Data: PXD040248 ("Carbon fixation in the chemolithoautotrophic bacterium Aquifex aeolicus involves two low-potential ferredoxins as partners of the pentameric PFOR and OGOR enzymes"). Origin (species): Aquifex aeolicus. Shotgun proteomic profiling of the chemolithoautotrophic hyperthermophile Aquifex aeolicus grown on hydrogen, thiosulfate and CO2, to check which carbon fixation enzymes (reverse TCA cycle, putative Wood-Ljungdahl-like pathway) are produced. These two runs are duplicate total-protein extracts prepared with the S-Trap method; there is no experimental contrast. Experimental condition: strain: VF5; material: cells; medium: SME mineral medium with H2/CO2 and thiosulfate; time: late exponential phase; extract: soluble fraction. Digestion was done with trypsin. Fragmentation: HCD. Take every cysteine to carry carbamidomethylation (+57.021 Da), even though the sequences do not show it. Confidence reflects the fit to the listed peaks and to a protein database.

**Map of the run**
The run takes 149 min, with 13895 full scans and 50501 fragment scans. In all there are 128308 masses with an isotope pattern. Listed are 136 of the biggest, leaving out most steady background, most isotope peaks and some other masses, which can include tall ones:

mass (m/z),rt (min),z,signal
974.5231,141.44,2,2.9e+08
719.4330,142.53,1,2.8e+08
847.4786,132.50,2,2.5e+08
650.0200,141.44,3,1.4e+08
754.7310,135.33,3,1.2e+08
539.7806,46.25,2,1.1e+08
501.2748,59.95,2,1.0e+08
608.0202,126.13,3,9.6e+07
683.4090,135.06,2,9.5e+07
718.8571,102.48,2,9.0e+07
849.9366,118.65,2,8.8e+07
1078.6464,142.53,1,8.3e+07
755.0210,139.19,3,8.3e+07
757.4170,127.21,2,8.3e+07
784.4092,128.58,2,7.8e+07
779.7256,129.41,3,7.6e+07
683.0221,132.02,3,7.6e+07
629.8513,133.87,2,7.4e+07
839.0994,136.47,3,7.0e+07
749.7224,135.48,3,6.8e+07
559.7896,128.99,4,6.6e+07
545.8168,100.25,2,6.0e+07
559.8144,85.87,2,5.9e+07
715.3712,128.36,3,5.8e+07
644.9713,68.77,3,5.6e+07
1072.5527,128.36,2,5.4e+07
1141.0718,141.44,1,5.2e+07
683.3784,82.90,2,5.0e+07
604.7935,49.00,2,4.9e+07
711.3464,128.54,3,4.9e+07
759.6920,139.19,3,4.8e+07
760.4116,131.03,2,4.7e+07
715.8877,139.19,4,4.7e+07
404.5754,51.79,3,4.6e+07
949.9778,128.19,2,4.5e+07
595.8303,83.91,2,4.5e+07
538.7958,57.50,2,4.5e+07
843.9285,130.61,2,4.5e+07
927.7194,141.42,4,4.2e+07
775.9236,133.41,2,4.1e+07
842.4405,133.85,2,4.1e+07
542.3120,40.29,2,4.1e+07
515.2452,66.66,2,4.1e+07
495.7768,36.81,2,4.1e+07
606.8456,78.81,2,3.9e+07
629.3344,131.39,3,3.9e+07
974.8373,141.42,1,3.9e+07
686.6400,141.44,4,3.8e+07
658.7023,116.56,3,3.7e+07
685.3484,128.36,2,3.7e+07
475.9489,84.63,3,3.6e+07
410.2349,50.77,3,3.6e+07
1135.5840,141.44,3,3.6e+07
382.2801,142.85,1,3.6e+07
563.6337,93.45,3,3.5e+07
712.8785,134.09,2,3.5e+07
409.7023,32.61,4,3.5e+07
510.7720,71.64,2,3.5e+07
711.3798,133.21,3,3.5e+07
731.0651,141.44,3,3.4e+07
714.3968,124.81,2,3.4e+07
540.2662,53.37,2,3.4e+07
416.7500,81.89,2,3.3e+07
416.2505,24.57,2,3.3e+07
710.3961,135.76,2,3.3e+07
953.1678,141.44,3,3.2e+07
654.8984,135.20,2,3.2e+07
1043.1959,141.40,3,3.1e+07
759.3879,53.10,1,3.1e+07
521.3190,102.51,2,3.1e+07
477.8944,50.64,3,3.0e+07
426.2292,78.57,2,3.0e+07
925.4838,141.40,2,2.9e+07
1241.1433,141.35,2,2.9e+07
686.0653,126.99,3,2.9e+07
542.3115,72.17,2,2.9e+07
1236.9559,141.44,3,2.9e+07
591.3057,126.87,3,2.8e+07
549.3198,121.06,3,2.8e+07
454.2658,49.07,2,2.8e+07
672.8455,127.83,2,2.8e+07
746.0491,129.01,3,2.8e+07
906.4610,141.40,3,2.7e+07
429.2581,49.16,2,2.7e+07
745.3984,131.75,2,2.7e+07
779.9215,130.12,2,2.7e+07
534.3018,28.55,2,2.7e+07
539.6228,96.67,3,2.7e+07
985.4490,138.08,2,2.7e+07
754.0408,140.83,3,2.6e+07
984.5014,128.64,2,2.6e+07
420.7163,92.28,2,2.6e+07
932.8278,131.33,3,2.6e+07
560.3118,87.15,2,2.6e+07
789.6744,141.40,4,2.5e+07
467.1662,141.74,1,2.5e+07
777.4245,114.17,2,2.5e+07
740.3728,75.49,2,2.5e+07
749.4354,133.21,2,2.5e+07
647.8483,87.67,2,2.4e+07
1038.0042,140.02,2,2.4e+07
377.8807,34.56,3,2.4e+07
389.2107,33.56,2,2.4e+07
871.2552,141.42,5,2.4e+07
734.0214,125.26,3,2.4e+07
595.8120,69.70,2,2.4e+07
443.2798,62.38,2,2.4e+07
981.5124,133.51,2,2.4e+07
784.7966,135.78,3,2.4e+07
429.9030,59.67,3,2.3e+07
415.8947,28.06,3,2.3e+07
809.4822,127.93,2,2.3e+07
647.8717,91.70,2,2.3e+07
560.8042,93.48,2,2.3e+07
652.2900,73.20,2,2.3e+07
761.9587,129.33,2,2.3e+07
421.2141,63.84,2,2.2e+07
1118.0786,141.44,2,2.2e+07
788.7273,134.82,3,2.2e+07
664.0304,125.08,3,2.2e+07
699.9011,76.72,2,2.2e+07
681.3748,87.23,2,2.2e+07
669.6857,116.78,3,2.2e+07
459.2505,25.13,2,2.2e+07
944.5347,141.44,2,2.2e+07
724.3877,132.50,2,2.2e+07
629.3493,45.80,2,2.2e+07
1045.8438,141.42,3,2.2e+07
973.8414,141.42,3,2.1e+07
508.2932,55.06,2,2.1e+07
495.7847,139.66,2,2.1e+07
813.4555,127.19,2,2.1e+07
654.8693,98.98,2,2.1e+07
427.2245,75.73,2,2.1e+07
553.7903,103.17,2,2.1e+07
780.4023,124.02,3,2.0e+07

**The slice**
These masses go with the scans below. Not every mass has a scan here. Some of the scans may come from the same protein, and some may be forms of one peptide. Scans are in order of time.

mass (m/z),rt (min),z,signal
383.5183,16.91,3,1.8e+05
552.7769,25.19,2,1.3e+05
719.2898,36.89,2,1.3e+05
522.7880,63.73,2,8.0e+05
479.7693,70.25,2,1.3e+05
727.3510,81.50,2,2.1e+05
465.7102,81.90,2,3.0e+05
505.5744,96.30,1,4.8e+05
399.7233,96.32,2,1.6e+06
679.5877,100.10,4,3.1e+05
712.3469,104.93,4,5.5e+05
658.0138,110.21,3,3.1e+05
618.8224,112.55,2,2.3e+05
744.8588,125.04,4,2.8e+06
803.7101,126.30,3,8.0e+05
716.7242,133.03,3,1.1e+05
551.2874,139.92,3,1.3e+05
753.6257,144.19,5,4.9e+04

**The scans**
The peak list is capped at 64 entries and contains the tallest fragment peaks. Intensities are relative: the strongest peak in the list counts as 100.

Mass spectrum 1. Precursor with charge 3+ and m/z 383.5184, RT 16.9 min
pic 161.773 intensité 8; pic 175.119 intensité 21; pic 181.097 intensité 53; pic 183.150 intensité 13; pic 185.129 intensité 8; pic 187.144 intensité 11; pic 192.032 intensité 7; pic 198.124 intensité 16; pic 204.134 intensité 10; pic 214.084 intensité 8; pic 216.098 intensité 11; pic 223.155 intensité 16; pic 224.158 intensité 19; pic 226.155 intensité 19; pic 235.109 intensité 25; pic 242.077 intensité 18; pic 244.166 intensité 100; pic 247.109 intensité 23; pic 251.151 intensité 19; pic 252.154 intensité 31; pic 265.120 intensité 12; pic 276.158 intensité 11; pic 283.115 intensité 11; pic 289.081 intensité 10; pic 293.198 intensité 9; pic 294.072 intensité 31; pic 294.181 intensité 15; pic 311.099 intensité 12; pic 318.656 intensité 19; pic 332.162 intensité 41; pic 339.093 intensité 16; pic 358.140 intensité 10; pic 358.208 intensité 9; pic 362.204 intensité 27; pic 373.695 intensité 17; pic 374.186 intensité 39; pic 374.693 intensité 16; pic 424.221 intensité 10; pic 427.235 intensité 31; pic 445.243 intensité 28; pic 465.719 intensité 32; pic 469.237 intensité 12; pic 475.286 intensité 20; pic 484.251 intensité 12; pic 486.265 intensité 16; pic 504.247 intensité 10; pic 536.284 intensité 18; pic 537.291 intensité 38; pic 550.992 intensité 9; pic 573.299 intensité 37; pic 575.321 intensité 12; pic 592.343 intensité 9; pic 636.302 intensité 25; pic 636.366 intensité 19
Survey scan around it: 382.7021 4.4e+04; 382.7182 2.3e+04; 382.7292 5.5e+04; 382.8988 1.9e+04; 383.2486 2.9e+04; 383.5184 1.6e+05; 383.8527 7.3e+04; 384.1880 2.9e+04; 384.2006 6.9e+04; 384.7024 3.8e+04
Call: unidentified

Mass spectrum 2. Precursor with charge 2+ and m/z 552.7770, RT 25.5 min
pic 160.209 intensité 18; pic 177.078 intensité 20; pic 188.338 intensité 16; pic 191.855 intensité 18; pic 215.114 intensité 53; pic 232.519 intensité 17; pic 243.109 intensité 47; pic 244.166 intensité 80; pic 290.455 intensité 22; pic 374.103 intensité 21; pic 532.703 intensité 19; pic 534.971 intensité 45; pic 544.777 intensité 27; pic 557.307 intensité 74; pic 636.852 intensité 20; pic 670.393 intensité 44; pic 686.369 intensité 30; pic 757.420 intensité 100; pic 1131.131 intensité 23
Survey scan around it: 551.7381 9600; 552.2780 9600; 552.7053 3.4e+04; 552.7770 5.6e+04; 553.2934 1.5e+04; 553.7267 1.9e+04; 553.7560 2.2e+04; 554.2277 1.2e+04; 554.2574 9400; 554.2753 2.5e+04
Call: unknown

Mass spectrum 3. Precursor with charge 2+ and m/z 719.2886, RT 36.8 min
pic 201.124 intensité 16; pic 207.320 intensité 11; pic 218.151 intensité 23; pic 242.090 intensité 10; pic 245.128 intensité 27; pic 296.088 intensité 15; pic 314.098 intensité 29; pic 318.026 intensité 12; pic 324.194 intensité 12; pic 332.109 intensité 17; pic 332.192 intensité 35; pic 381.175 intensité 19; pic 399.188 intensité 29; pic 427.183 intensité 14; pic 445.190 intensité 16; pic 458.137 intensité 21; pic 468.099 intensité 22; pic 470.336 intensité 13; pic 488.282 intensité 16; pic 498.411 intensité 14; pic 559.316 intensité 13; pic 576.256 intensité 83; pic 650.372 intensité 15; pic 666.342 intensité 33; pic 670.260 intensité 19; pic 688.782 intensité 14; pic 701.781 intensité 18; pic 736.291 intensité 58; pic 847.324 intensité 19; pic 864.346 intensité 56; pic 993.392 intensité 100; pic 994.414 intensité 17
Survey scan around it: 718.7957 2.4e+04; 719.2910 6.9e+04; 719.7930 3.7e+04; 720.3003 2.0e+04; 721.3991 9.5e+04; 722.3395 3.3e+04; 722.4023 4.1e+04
Call: EDSIEQCPSCGR (fairly high)
Source protein: C4-type zinc ribbon domain-containing protein (aq_1223, O67273)
Marked peaks: 576.256 y5, 736.291 y6, 864.346 y7, 993.392 y8, 332.109 b3, 445.190 b4, 847.324 y7-NH3, 314.098 b3-H2O, 427.183 b4-H2O, 201.124 SI internal

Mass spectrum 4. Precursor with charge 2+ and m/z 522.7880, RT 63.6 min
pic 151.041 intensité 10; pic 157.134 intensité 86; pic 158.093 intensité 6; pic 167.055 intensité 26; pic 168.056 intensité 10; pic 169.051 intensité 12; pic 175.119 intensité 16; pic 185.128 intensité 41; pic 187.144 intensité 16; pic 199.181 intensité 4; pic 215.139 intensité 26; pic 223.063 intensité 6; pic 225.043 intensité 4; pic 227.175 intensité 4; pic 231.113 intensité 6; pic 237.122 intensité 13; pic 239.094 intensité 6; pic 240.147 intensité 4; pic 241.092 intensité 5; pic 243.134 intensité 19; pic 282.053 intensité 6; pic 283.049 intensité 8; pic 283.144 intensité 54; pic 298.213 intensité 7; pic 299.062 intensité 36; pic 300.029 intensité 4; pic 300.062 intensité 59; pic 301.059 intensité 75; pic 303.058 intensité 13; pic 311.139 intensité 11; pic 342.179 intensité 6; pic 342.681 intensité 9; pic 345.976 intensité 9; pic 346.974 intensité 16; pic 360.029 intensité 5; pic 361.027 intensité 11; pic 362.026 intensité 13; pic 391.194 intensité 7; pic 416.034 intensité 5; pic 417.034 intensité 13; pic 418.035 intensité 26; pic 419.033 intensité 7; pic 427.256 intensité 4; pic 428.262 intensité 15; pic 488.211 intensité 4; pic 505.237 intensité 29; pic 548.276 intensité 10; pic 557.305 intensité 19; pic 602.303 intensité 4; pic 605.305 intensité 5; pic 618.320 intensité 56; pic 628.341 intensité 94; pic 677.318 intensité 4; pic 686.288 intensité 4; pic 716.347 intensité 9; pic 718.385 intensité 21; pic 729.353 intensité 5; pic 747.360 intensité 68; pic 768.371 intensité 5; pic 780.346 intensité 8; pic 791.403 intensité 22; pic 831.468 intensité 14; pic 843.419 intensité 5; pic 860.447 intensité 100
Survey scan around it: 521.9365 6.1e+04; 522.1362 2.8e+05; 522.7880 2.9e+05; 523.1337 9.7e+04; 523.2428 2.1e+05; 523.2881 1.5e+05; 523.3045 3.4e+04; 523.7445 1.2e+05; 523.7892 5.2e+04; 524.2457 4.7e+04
Call: AILEINSER (high)
Source protein: Alanine racemase (alr, O67687)
Marked peaks: 175.119 y1, 391.194 y3, 505.237 y4, 618.320 y5, 747.360 y6, 860.447 y7, 185.128 b2, 298.213 b3, 427.256 b4, 158.093 y1-NH3, 488.211 y4-NH3, 729.353 y6-H2O, 843.419 y7-NH3, 157.134 a2

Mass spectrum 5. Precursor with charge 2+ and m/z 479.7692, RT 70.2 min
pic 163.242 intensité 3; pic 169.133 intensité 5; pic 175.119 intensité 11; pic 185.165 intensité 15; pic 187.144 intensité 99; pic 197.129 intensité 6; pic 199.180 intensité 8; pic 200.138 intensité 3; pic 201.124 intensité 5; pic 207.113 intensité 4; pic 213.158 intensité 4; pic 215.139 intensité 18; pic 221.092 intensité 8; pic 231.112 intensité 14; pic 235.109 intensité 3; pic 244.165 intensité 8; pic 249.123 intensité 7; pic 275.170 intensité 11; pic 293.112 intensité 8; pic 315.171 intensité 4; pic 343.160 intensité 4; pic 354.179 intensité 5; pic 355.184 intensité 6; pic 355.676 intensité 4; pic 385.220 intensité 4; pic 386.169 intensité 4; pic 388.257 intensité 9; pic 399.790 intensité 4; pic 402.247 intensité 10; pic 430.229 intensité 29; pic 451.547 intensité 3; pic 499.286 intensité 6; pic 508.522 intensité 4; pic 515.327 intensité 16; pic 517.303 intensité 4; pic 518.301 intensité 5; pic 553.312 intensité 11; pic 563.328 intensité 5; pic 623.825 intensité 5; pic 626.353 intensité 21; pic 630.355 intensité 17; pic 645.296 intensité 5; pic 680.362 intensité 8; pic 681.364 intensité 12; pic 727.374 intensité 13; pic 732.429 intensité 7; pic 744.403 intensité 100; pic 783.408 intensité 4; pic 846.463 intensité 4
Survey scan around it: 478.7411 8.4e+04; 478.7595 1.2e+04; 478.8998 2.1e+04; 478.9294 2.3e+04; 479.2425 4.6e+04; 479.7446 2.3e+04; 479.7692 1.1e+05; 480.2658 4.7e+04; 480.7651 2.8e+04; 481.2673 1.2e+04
Call: TINDILNR (high)
Source protein: ATP synthase subunit delta (atpH, O67527)
Marked peaks: 175.119 y1, 402.247 y3, 515.327 y4, 630.355 y5, 744.403 y6, 215.139 b2, 385.220 y3-NH3, 727.374 y6-NH3, 197.129 b2-H2O, 187.144 a2, 343.160 IND internal

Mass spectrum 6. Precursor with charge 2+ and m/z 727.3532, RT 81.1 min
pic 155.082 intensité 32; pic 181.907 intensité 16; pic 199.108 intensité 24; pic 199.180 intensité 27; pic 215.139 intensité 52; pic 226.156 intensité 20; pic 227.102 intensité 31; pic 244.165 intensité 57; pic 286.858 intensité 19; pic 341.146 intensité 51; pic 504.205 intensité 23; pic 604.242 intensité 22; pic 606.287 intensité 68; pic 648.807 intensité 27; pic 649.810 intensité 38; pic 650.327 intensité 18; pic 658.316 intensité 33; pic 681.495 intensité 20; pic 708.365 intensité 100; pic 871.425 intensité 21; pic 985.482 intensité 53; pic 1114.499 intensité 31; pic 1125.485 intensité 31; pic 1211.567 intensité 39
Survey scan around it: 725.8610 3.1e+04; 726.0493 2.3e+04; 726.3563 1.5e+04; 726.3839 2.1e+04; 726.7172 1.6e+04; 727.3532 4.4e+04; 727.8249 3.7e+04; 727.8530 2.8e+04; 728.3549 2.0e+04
Call: ELPENYPVSYSR (fairly high)
Source protein: Alanine racemase (alr, O67687)
Marked peaks: 708.365 y6, 871.425 y7, 985.482 y8, 1114.499 y9, 1211.567 y10, 606.287 y10++, 215.139 a2, 199.108 PE-CO internal, 227.102 PE internal, 341.146 PEN internal, 504.205 PENY internal

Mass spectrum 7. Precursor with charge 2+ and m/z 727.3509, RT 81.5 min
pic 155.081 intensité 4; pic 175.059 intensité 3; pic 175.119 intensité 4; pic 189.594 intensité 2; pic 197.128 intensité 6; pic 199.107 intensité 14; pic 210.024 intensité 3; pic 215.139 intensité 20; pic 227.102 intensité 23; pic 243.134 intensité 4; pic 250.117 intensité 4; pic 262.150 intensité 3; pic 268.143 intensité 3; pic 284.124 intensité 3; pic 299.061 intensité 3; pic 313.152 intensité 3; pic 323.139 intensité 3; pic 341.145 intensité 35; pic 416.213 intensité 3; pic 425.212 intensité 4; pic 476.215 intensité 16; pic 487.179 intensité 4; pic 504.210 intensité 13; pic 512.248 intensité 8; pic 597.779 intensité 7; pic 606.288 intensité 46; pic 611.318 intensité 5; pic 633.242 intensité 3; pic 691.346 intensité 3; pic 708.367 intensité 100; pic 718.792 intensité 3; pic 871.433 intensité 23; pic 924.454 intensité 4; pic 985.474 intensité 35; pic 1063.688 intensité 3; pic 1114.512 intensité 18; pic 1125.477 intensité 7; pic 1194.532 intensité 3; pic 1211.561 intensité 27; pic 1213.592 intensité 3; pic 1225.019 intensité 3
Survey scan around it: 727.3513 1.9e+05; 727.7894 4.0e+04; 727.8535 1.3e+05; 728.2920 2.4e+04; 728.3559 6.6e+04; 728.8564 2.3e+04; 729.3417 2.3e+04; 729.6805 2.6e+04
The same precursor as scan 6 and at about the same time. Shared peaks include that scan's y6, y7, y8, y9, y10 and y10++.
Call: ELPENYPVSYSR (high)
Source protein: Alanine racemase (alr, O67687)
Marked peaks: 175.119 y1, 262.150 y2, 425.212 y3, 512.248 y4, 611.318 y5, 708.367 y6, 871.433 y7, 985.474 y8, 1114.512 y9, 1211.561 y10, 606.288 y10++, 243.134 b2, 691.346 y6-NH3, 1194.532 y10-NH3, 597.779 y10-NH3++, 924.454 b8-H2O, 215.139 a2, 197.128 PV internal, 199.107 PE-CO internal, 227.102 PE internal, 341.145 PEN internal, 504.210 PENY internal

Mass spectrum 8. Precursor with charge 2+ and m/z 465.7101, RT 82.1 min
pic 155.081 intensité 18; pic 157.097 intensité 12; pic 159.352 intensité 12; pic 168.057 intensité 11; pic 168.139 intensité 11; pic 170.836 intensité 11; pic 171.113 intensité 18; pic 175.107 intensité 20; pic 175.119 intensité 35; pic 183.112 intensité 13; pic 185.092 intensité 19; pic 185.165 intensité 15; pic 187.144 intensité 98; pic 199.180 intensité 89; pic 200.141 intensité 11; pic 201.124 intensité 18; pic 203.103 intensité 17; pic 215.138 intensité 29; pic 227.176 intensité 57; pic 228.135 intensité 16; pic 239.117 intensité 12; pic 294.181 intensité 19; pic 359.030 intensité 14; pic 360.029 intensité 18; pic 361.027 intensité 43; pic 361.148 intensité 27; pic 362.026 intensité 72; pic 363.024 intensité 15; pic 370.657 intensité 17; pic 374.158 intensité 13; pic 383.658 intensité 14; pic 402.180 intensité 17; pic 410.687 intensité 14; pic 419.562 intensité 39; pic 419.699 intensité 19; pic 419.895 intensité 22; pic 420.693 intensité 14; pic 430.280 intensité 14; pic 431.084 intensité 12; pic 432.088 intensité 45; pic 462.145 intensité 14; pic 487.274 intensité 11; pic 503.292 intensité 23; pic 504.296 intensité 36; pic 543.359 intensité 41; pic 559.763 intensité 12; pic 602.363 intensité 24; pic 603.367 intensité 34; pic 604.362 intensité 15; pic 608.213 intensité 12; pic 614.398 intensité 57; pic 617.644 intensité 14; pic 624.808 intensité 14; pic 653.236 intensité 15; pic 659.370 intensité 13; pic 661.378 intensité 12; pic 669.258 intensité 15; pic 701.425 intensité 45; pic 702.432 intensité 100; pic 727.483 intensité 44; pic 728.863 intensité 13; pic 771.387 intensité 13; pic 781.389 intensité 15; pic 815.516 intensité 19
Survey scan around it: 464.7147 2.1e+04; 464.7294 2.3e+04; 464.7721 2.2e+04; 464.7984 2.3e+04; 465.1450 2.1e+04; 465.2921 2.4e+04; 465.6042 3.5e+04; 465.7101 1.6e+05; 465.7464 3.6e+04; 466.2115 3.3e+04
Call: no peptide assigned

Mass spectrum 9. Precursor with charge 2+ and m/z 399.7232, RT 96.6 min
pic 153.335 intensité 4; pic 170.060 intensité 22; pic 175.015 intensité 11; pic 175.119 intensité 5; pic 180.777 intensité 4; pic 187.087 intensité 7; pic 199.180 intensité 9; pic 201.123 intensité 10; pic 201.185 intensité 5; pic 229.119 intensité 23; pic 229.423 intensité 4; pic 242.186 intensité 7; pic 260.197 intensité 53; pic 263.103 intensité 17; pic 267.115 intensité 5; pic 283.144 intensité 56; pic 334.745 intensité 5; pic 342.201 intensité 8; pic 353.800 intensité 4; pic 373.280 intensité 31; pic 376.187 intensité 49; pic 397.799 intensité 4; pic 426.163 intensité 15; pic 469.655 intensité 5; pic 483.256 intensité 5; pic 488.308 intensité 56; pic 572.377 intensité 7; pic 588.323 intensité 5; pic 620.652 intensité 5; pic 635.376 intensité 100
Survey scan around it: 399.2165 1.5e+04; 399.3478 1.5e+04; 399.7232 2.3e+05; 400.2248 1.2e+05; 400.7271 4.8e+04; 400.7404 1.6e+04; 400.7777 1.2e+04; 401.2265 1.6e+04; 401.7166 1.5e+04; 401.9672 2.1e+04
Call: not identified

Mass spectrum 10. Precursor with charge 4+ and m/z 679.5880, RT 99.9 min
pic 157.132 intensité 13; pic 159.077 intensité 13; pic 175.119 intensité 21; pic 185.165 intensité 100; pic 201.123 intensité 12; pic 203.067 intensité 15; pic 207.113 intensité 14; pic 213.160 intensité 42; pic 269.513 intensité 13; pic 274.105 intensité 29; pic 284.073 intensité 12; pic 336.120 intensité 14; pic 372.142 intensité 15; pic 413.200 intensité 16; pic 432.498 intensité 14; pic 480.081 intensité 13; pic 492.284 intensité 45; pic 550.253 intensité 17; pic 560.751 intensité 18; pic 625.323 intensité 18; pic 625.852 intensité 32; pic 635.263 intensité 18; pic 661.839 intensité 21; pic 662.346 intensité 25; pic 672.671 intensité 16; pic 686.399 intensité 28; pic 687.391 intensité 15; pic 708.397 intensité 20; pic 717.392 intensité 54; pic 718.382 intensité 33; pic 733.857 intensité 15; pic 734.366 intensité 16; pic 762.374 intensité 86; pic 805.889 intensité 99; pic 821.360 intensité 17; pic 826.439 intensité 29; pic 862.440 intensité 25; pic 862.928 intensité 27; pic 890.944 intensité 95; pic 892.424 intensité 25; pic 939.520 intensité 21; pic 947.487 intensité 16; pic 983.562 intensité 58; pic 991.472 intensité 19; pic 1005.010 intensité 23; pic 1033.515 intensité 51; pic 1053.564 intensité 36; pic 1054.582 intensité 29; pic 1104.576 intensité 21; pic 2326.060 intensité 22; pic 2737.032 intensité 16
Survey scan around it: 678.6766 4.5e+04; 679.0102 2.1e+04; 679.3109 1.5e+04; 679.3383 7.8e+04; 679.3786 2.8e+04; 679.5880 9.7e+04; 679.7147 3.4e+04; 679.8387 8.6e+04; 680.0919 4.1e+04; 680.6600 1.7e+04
Call: unidentified

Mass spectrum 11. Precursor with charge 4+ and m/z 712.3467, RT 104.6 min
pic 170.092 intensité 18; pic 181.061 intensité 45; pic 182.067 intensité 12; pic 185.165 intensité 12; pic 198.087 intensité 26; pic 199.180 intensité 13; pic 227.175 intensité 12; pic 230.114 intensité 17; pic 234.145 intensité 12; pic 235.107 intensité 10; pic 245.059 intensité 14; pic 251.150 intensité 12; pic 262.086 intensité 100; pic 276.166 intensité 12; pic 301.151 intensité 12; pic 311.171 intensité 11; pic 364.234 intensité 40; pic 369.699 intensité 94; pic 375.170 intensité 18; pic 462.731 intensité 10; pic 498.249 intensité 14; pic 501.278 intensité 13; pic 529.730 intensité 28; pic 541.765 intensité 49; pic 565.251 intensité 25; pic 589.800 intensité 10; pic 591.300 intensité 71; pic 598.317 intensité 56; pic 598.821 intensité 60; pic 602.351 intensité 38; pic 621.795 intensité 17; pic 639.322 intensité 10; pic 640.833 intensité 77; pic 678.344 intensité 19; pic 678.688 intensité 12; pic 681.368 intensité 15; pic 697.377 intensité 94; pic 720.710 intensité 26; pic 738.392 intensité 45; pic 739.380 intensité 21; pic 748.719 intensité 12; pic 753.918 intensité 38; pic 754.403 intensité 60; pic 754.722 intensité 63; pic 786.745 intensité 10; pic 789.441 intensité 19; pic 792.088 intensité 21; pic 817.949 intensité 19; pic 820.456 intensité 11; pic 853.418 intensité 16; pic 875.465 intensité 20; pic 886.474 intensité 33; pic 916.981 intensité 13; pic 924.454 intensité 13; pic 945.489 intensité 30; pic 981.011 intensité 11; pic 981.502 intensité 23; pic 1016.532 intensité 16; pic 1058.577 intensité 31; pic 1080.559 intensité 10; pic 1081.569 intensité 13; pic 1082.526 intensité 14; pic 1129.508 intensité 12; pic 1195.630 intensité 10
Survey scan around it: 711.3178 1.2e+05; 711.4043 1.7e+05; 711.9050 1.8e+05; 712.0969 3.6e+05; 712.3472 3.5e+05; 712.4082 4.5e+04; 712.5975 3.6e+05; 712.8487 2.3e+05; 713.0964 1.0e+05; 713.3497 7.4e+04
Call: unknown

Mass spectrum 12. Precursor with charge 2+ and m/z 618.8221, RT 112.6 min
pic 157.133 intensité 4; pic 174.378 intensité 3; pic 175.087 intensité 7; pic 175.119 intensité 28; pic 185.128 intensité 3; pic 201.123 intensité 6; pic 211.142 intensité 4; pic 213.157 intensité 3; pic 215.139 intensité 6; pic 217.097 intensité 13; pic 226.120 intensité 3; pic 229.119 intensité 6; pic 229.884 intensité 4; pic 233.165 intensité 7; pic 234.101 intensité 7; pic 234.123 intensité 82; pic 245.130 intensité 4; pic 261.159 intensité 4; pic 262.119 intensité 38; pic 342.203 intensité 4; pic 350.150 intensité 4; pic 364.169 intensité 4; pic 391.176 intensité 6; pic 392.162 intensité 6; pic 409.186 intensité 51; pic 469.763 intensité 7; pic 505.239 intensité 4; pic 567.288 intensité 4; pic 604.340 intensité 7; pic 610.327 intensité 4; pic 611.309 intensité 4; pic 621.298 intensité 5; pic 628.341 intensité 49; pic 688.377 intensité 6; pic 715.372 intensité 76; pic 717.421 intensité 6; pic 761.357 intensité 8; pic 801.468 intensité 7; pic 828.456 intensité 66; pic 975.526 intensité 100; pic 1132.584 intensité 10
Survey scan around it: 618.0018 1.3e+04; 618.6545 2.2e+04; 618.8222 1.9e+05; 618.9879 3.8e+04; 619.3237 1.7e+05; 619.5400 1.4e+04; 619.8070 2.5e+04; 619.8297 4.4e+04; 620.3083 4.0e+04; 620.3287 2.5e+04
Call: NFFLSPQIDR (high)
Source protein: ATP synthase subunit delta (atpH, O67527)
Marked peaks: 175.119 y1, 628.341 y5, 715.372 y6, 828.456 y7, 975.526 y8, 262.119 b2, 409.186 b3, 610.327 y5-H2O, 611.309 y5-NH3, 391.176 b3-H2O, 392.162 b3-NH3, 505.239 b4-NH3, 234.123 a2, 201.123 LS internal, 226.120 PQ internal, 229.119 ID internal, 233.165 FL-CO internal, 261.159 FL internal

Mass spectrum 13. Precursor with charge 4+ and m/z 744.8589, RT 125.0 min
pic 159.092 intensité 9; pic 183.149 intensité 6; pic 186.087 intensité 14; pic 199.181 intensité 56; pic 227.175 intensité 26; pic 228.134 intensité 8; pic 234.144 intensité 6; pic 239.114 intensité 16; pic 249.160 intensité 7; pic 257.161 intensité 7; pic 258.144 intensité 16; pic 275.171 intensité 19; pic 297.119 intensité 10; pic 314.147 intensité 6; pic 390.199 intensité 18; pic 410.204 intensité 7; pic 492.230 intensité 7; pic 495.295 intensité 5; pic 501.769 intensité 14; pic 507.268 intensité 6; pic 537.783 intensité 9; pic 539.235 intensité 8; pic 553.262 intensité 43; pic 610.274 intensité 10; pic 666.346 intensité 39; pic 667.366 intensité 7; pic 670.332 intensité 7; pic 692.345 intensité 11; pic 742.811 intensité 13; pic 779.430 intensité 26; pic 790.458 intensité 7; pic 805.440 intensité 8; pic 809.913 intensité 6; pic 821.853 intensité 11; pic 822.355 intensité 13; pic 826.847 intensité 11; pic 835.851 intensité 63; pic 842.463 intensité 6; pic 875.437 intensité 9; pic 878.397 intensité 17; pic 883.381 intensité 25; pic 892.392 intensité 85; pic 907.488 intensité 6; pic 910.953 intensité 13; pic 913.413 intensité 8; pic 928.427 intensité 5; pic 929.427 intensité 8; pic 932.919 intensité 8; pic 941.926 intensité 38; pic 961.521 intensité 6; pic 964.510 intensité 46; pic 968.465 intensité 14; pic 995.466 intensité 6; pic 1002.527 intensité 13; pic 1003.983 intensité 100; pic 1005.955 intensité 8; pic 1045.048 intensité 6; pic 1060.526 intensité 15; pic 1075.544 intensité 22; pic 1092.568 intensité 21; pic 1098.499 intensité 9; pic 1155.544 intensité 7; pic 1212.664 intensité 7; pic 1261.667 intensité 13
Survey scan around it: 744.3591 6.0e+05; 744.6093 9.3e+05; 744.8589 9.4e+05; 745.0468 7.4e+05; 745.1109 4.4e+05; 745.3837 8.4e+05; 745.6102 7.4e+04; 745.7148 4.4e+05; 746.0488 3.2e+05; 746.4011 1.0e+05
Call: unknown

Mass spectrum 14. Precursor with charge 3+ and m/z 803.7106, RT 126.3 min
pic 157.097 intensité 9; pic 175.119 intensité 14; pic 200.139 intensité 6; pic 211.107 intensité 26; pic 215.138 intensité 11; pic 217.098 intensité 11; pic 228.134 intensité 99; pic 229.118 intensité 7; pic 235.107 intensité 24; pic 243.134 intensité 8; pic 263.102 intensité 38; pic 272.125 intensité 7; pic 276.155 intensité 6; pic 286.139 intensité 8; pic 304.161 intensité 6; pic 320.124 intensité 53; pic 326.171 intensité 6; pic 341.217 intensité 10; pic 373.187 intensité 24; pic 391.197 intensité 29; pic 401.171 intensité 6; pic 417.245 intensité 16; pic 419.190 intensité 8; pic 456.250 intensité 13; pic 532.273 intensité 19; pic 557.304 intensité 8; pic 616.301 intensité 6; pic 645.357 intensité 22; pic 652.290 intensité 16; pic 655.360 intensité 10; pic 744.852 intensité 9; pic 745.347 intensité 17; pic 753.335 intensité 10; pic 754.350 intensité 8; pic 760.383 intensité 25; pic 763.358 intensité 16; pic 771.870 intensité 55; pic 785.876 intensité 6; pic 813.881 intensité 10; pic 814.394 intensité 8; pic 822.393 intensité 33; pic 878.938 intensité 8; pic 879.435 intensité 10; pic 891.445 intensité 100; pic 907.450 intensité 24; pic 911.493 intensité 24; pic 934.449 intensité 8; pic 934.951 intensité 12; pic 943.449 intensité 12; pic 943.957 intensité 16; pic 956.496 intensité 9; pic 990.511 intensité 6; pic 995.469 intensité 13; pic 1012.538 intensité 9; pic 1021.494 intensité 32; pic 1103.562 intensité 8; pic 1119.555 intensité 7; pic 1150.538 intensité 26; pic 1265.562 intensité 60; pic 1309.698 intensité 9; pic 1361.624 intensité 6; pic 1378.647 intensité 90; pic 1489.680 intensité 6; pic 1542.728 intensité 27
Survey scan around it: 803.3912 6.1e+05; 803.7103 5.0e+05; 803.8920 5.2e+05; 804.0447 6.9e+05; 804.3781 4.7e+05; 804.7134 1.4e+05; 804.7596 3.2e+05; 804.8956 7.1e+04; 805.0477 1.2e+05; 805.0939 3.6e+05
Call: no reliable match
A peptide near this m/z would explain some peaks: VQLDENFDIDLER [z=2] - 175.119 y1, 228.134 b2, 304.161 y2, 341.217 b3, 417.245 y3, 532.273 y4, 645.357 y5, 760.383 y6, 907.450 y7, 1021.494 y8, 1150.538 y9, 1265.562 y10, 1378.647 y11

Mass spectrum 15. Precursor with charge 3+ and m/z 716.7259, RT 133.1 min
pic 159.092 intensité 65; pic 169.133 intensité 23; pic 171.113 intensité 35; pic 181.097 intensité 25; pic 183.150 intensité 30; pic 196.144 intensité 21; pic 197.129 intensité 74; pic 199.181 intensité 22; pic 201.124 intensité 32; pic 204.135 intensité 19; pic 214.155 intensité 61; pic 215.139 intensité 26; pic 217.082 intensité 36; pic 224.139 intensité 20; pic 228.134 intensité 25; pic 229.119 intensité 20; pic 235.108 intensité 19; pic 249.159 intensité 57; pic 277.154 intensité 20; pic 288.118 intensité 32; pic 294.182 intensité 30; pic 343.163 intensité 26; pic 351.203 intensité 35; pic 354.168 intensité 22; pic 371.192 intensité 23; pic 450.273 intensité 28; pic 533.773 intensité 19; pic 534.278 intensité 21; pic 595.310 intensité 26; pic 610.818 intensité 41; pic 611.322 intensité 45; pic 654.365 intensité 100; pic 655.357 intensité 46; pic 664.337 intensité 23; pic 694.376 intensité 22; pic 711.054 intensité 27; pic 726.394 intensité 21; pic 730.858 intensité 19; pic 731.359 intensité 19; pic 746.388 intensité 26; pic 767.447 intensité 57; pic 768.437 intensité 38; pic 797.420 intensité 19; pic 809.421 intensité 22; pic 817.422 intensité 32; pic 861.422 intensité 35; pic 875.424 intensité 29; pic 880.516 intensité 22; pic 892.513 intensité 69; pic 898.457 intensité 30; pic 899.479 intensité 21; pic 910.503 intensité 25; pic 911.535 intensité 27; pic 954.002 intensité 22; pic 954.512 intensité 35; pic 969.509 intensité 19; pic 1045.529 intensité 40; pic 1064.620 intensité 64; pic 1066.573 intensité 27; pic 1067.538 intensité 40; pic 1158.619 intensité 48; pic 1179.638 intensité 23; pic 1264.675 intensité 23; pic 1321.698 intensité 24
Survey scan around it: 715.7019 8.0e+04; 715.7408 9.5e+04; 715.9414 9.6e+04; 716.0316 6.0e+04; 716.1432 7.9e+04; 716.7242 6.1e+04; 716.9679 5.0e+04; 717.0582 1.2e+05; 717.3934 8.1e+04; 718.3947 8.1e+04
Call: QIEIEVKEDPSLIGGFVFK (high)
Source protein: ATP synthase subunit delta (atpH, O67527)
Marked peaks: 294.182 y2, 197.129 y3++, 654.365 y6, 767.447 y7, 880.516 y8, 1064.620 y10, 1179.638 y11, 768.437 y14++, 954.002 y17++, 371.192 b3, 969.509 b8, 277.154 y2-NH3, 224.139 b2-H2O, 354.168 b3-NH3, 595.310 b5-H2O, 694.376 b6-H2O, 1067.538 b9-NH3, 533.773 b9-H2O++, 214.155 a2, 711.054 prec-NH3+++, 228.134 IGG internal, 534.278 b9-H2O++ isotope, 954.512 y17++ isotope

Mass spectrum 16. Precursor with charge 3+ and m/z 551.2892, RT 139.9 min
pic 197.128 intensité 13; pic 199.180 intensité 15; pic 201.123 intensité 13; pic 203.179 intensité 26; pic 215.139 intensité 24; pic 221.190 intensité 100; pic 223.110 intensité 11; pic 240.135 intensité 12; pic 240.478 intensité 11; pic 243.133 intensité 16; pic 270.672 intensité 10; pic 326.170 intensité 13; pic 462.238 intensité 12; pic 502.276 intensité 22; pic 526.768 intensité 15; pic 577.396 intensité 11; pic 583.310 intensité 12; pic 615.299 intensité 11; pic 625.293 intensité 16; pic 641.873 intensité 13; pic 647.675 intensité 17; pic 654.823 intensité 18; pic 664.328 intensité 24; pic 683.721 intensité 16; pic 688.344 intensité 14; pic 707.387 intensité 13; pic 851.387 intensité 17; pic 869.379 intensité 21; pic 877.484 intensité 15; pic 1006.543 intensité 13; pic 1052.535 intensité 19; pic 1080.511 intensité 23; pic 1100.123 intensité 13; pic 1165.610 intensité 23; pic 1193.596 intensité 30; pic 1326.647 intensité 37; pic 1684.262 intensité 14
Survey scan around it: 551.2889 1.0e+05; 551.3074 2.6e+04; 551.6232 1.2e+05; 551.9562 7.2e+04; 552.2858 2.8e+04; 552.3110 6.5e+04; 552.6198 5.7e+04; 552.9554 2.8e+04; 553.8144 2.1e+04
Call: unidentified

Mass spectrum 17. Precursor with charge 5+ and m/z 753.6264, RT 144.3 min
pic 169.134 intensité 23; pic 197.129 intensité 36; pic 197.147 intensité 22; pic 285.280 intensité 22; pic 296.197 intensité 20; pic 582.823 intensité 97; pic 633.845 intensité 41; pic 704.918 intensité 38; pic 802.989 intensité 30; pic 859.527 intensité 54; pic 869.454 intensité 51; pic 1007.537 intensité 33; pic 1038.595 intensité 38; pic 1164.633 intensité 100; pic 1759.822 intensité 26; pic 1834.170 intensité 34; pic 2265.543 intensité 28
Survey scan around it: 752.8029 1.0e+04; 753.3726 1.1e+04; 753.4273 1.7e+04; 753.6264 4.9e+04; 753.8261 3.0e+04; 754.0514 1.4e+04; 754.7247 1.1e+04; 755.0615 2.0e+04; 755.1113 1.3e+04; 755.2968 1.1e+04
Call: KEILILGGVLKDEVPLVEEYFLTPVVSDIEHLR as its M+1 isotope (low)
Source protein: Alanine racemase (alr, O67687), if the peptide is right
Marked peaks: 869.454 y7, 1164.633 y10, 582.823 y10++, 704.918 b13++, 802.989 b15++, 859.527 b16++, 169.134 VP-CO internal, 197.129 VP internal, 296.197 PVV internal

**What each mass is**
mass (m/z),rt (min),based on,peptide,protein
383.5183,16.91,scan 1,unknown,-
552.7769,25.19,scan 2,unknown,-
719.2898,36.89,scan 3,EDSIEQCPSCGR,C4-type zinc ribbon domain-containing protein (O67273)
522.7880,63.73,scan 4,AILEINSER,alr
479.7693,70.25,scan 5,TINDILNR,atpH
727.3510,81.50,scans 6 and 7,ELPENYPVSYSR,alr
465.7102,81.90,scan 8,unknown,-
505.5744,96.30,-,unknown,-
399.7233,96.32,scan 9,unknown,-
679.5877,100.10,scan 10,unknown,-
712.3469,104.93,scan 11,unknown,-
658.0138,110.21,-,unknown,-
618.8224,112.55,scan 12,NFFLSPQIDR,atpH
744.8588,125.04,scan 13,unknown,-
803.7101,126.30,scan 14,unknown,-
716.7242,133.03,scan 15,QIEIEVKEDPSLIGGFVFK,atpH
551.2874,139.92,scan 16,unknown,-
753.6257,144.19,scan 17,KEILILGGVLKDEVPLVEEYFLTPVVSDIEHLR as its M+1 isotope (uncertain),"alr, if the peptide is right"

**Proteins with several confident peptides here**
- Scans 4, 6 and 7: 2 peptides of Alanine racemase (alr, O67687). These scans cover residues 4-12 and 227-238 of its 338 residues. Scan 17 may belong here too.
- Scans 5, 12 and 15: 3 peptides of ATP synthase subunit delta (atpH, O67527). These scans cover residues 48-57 and 132-158 of its 181 residues.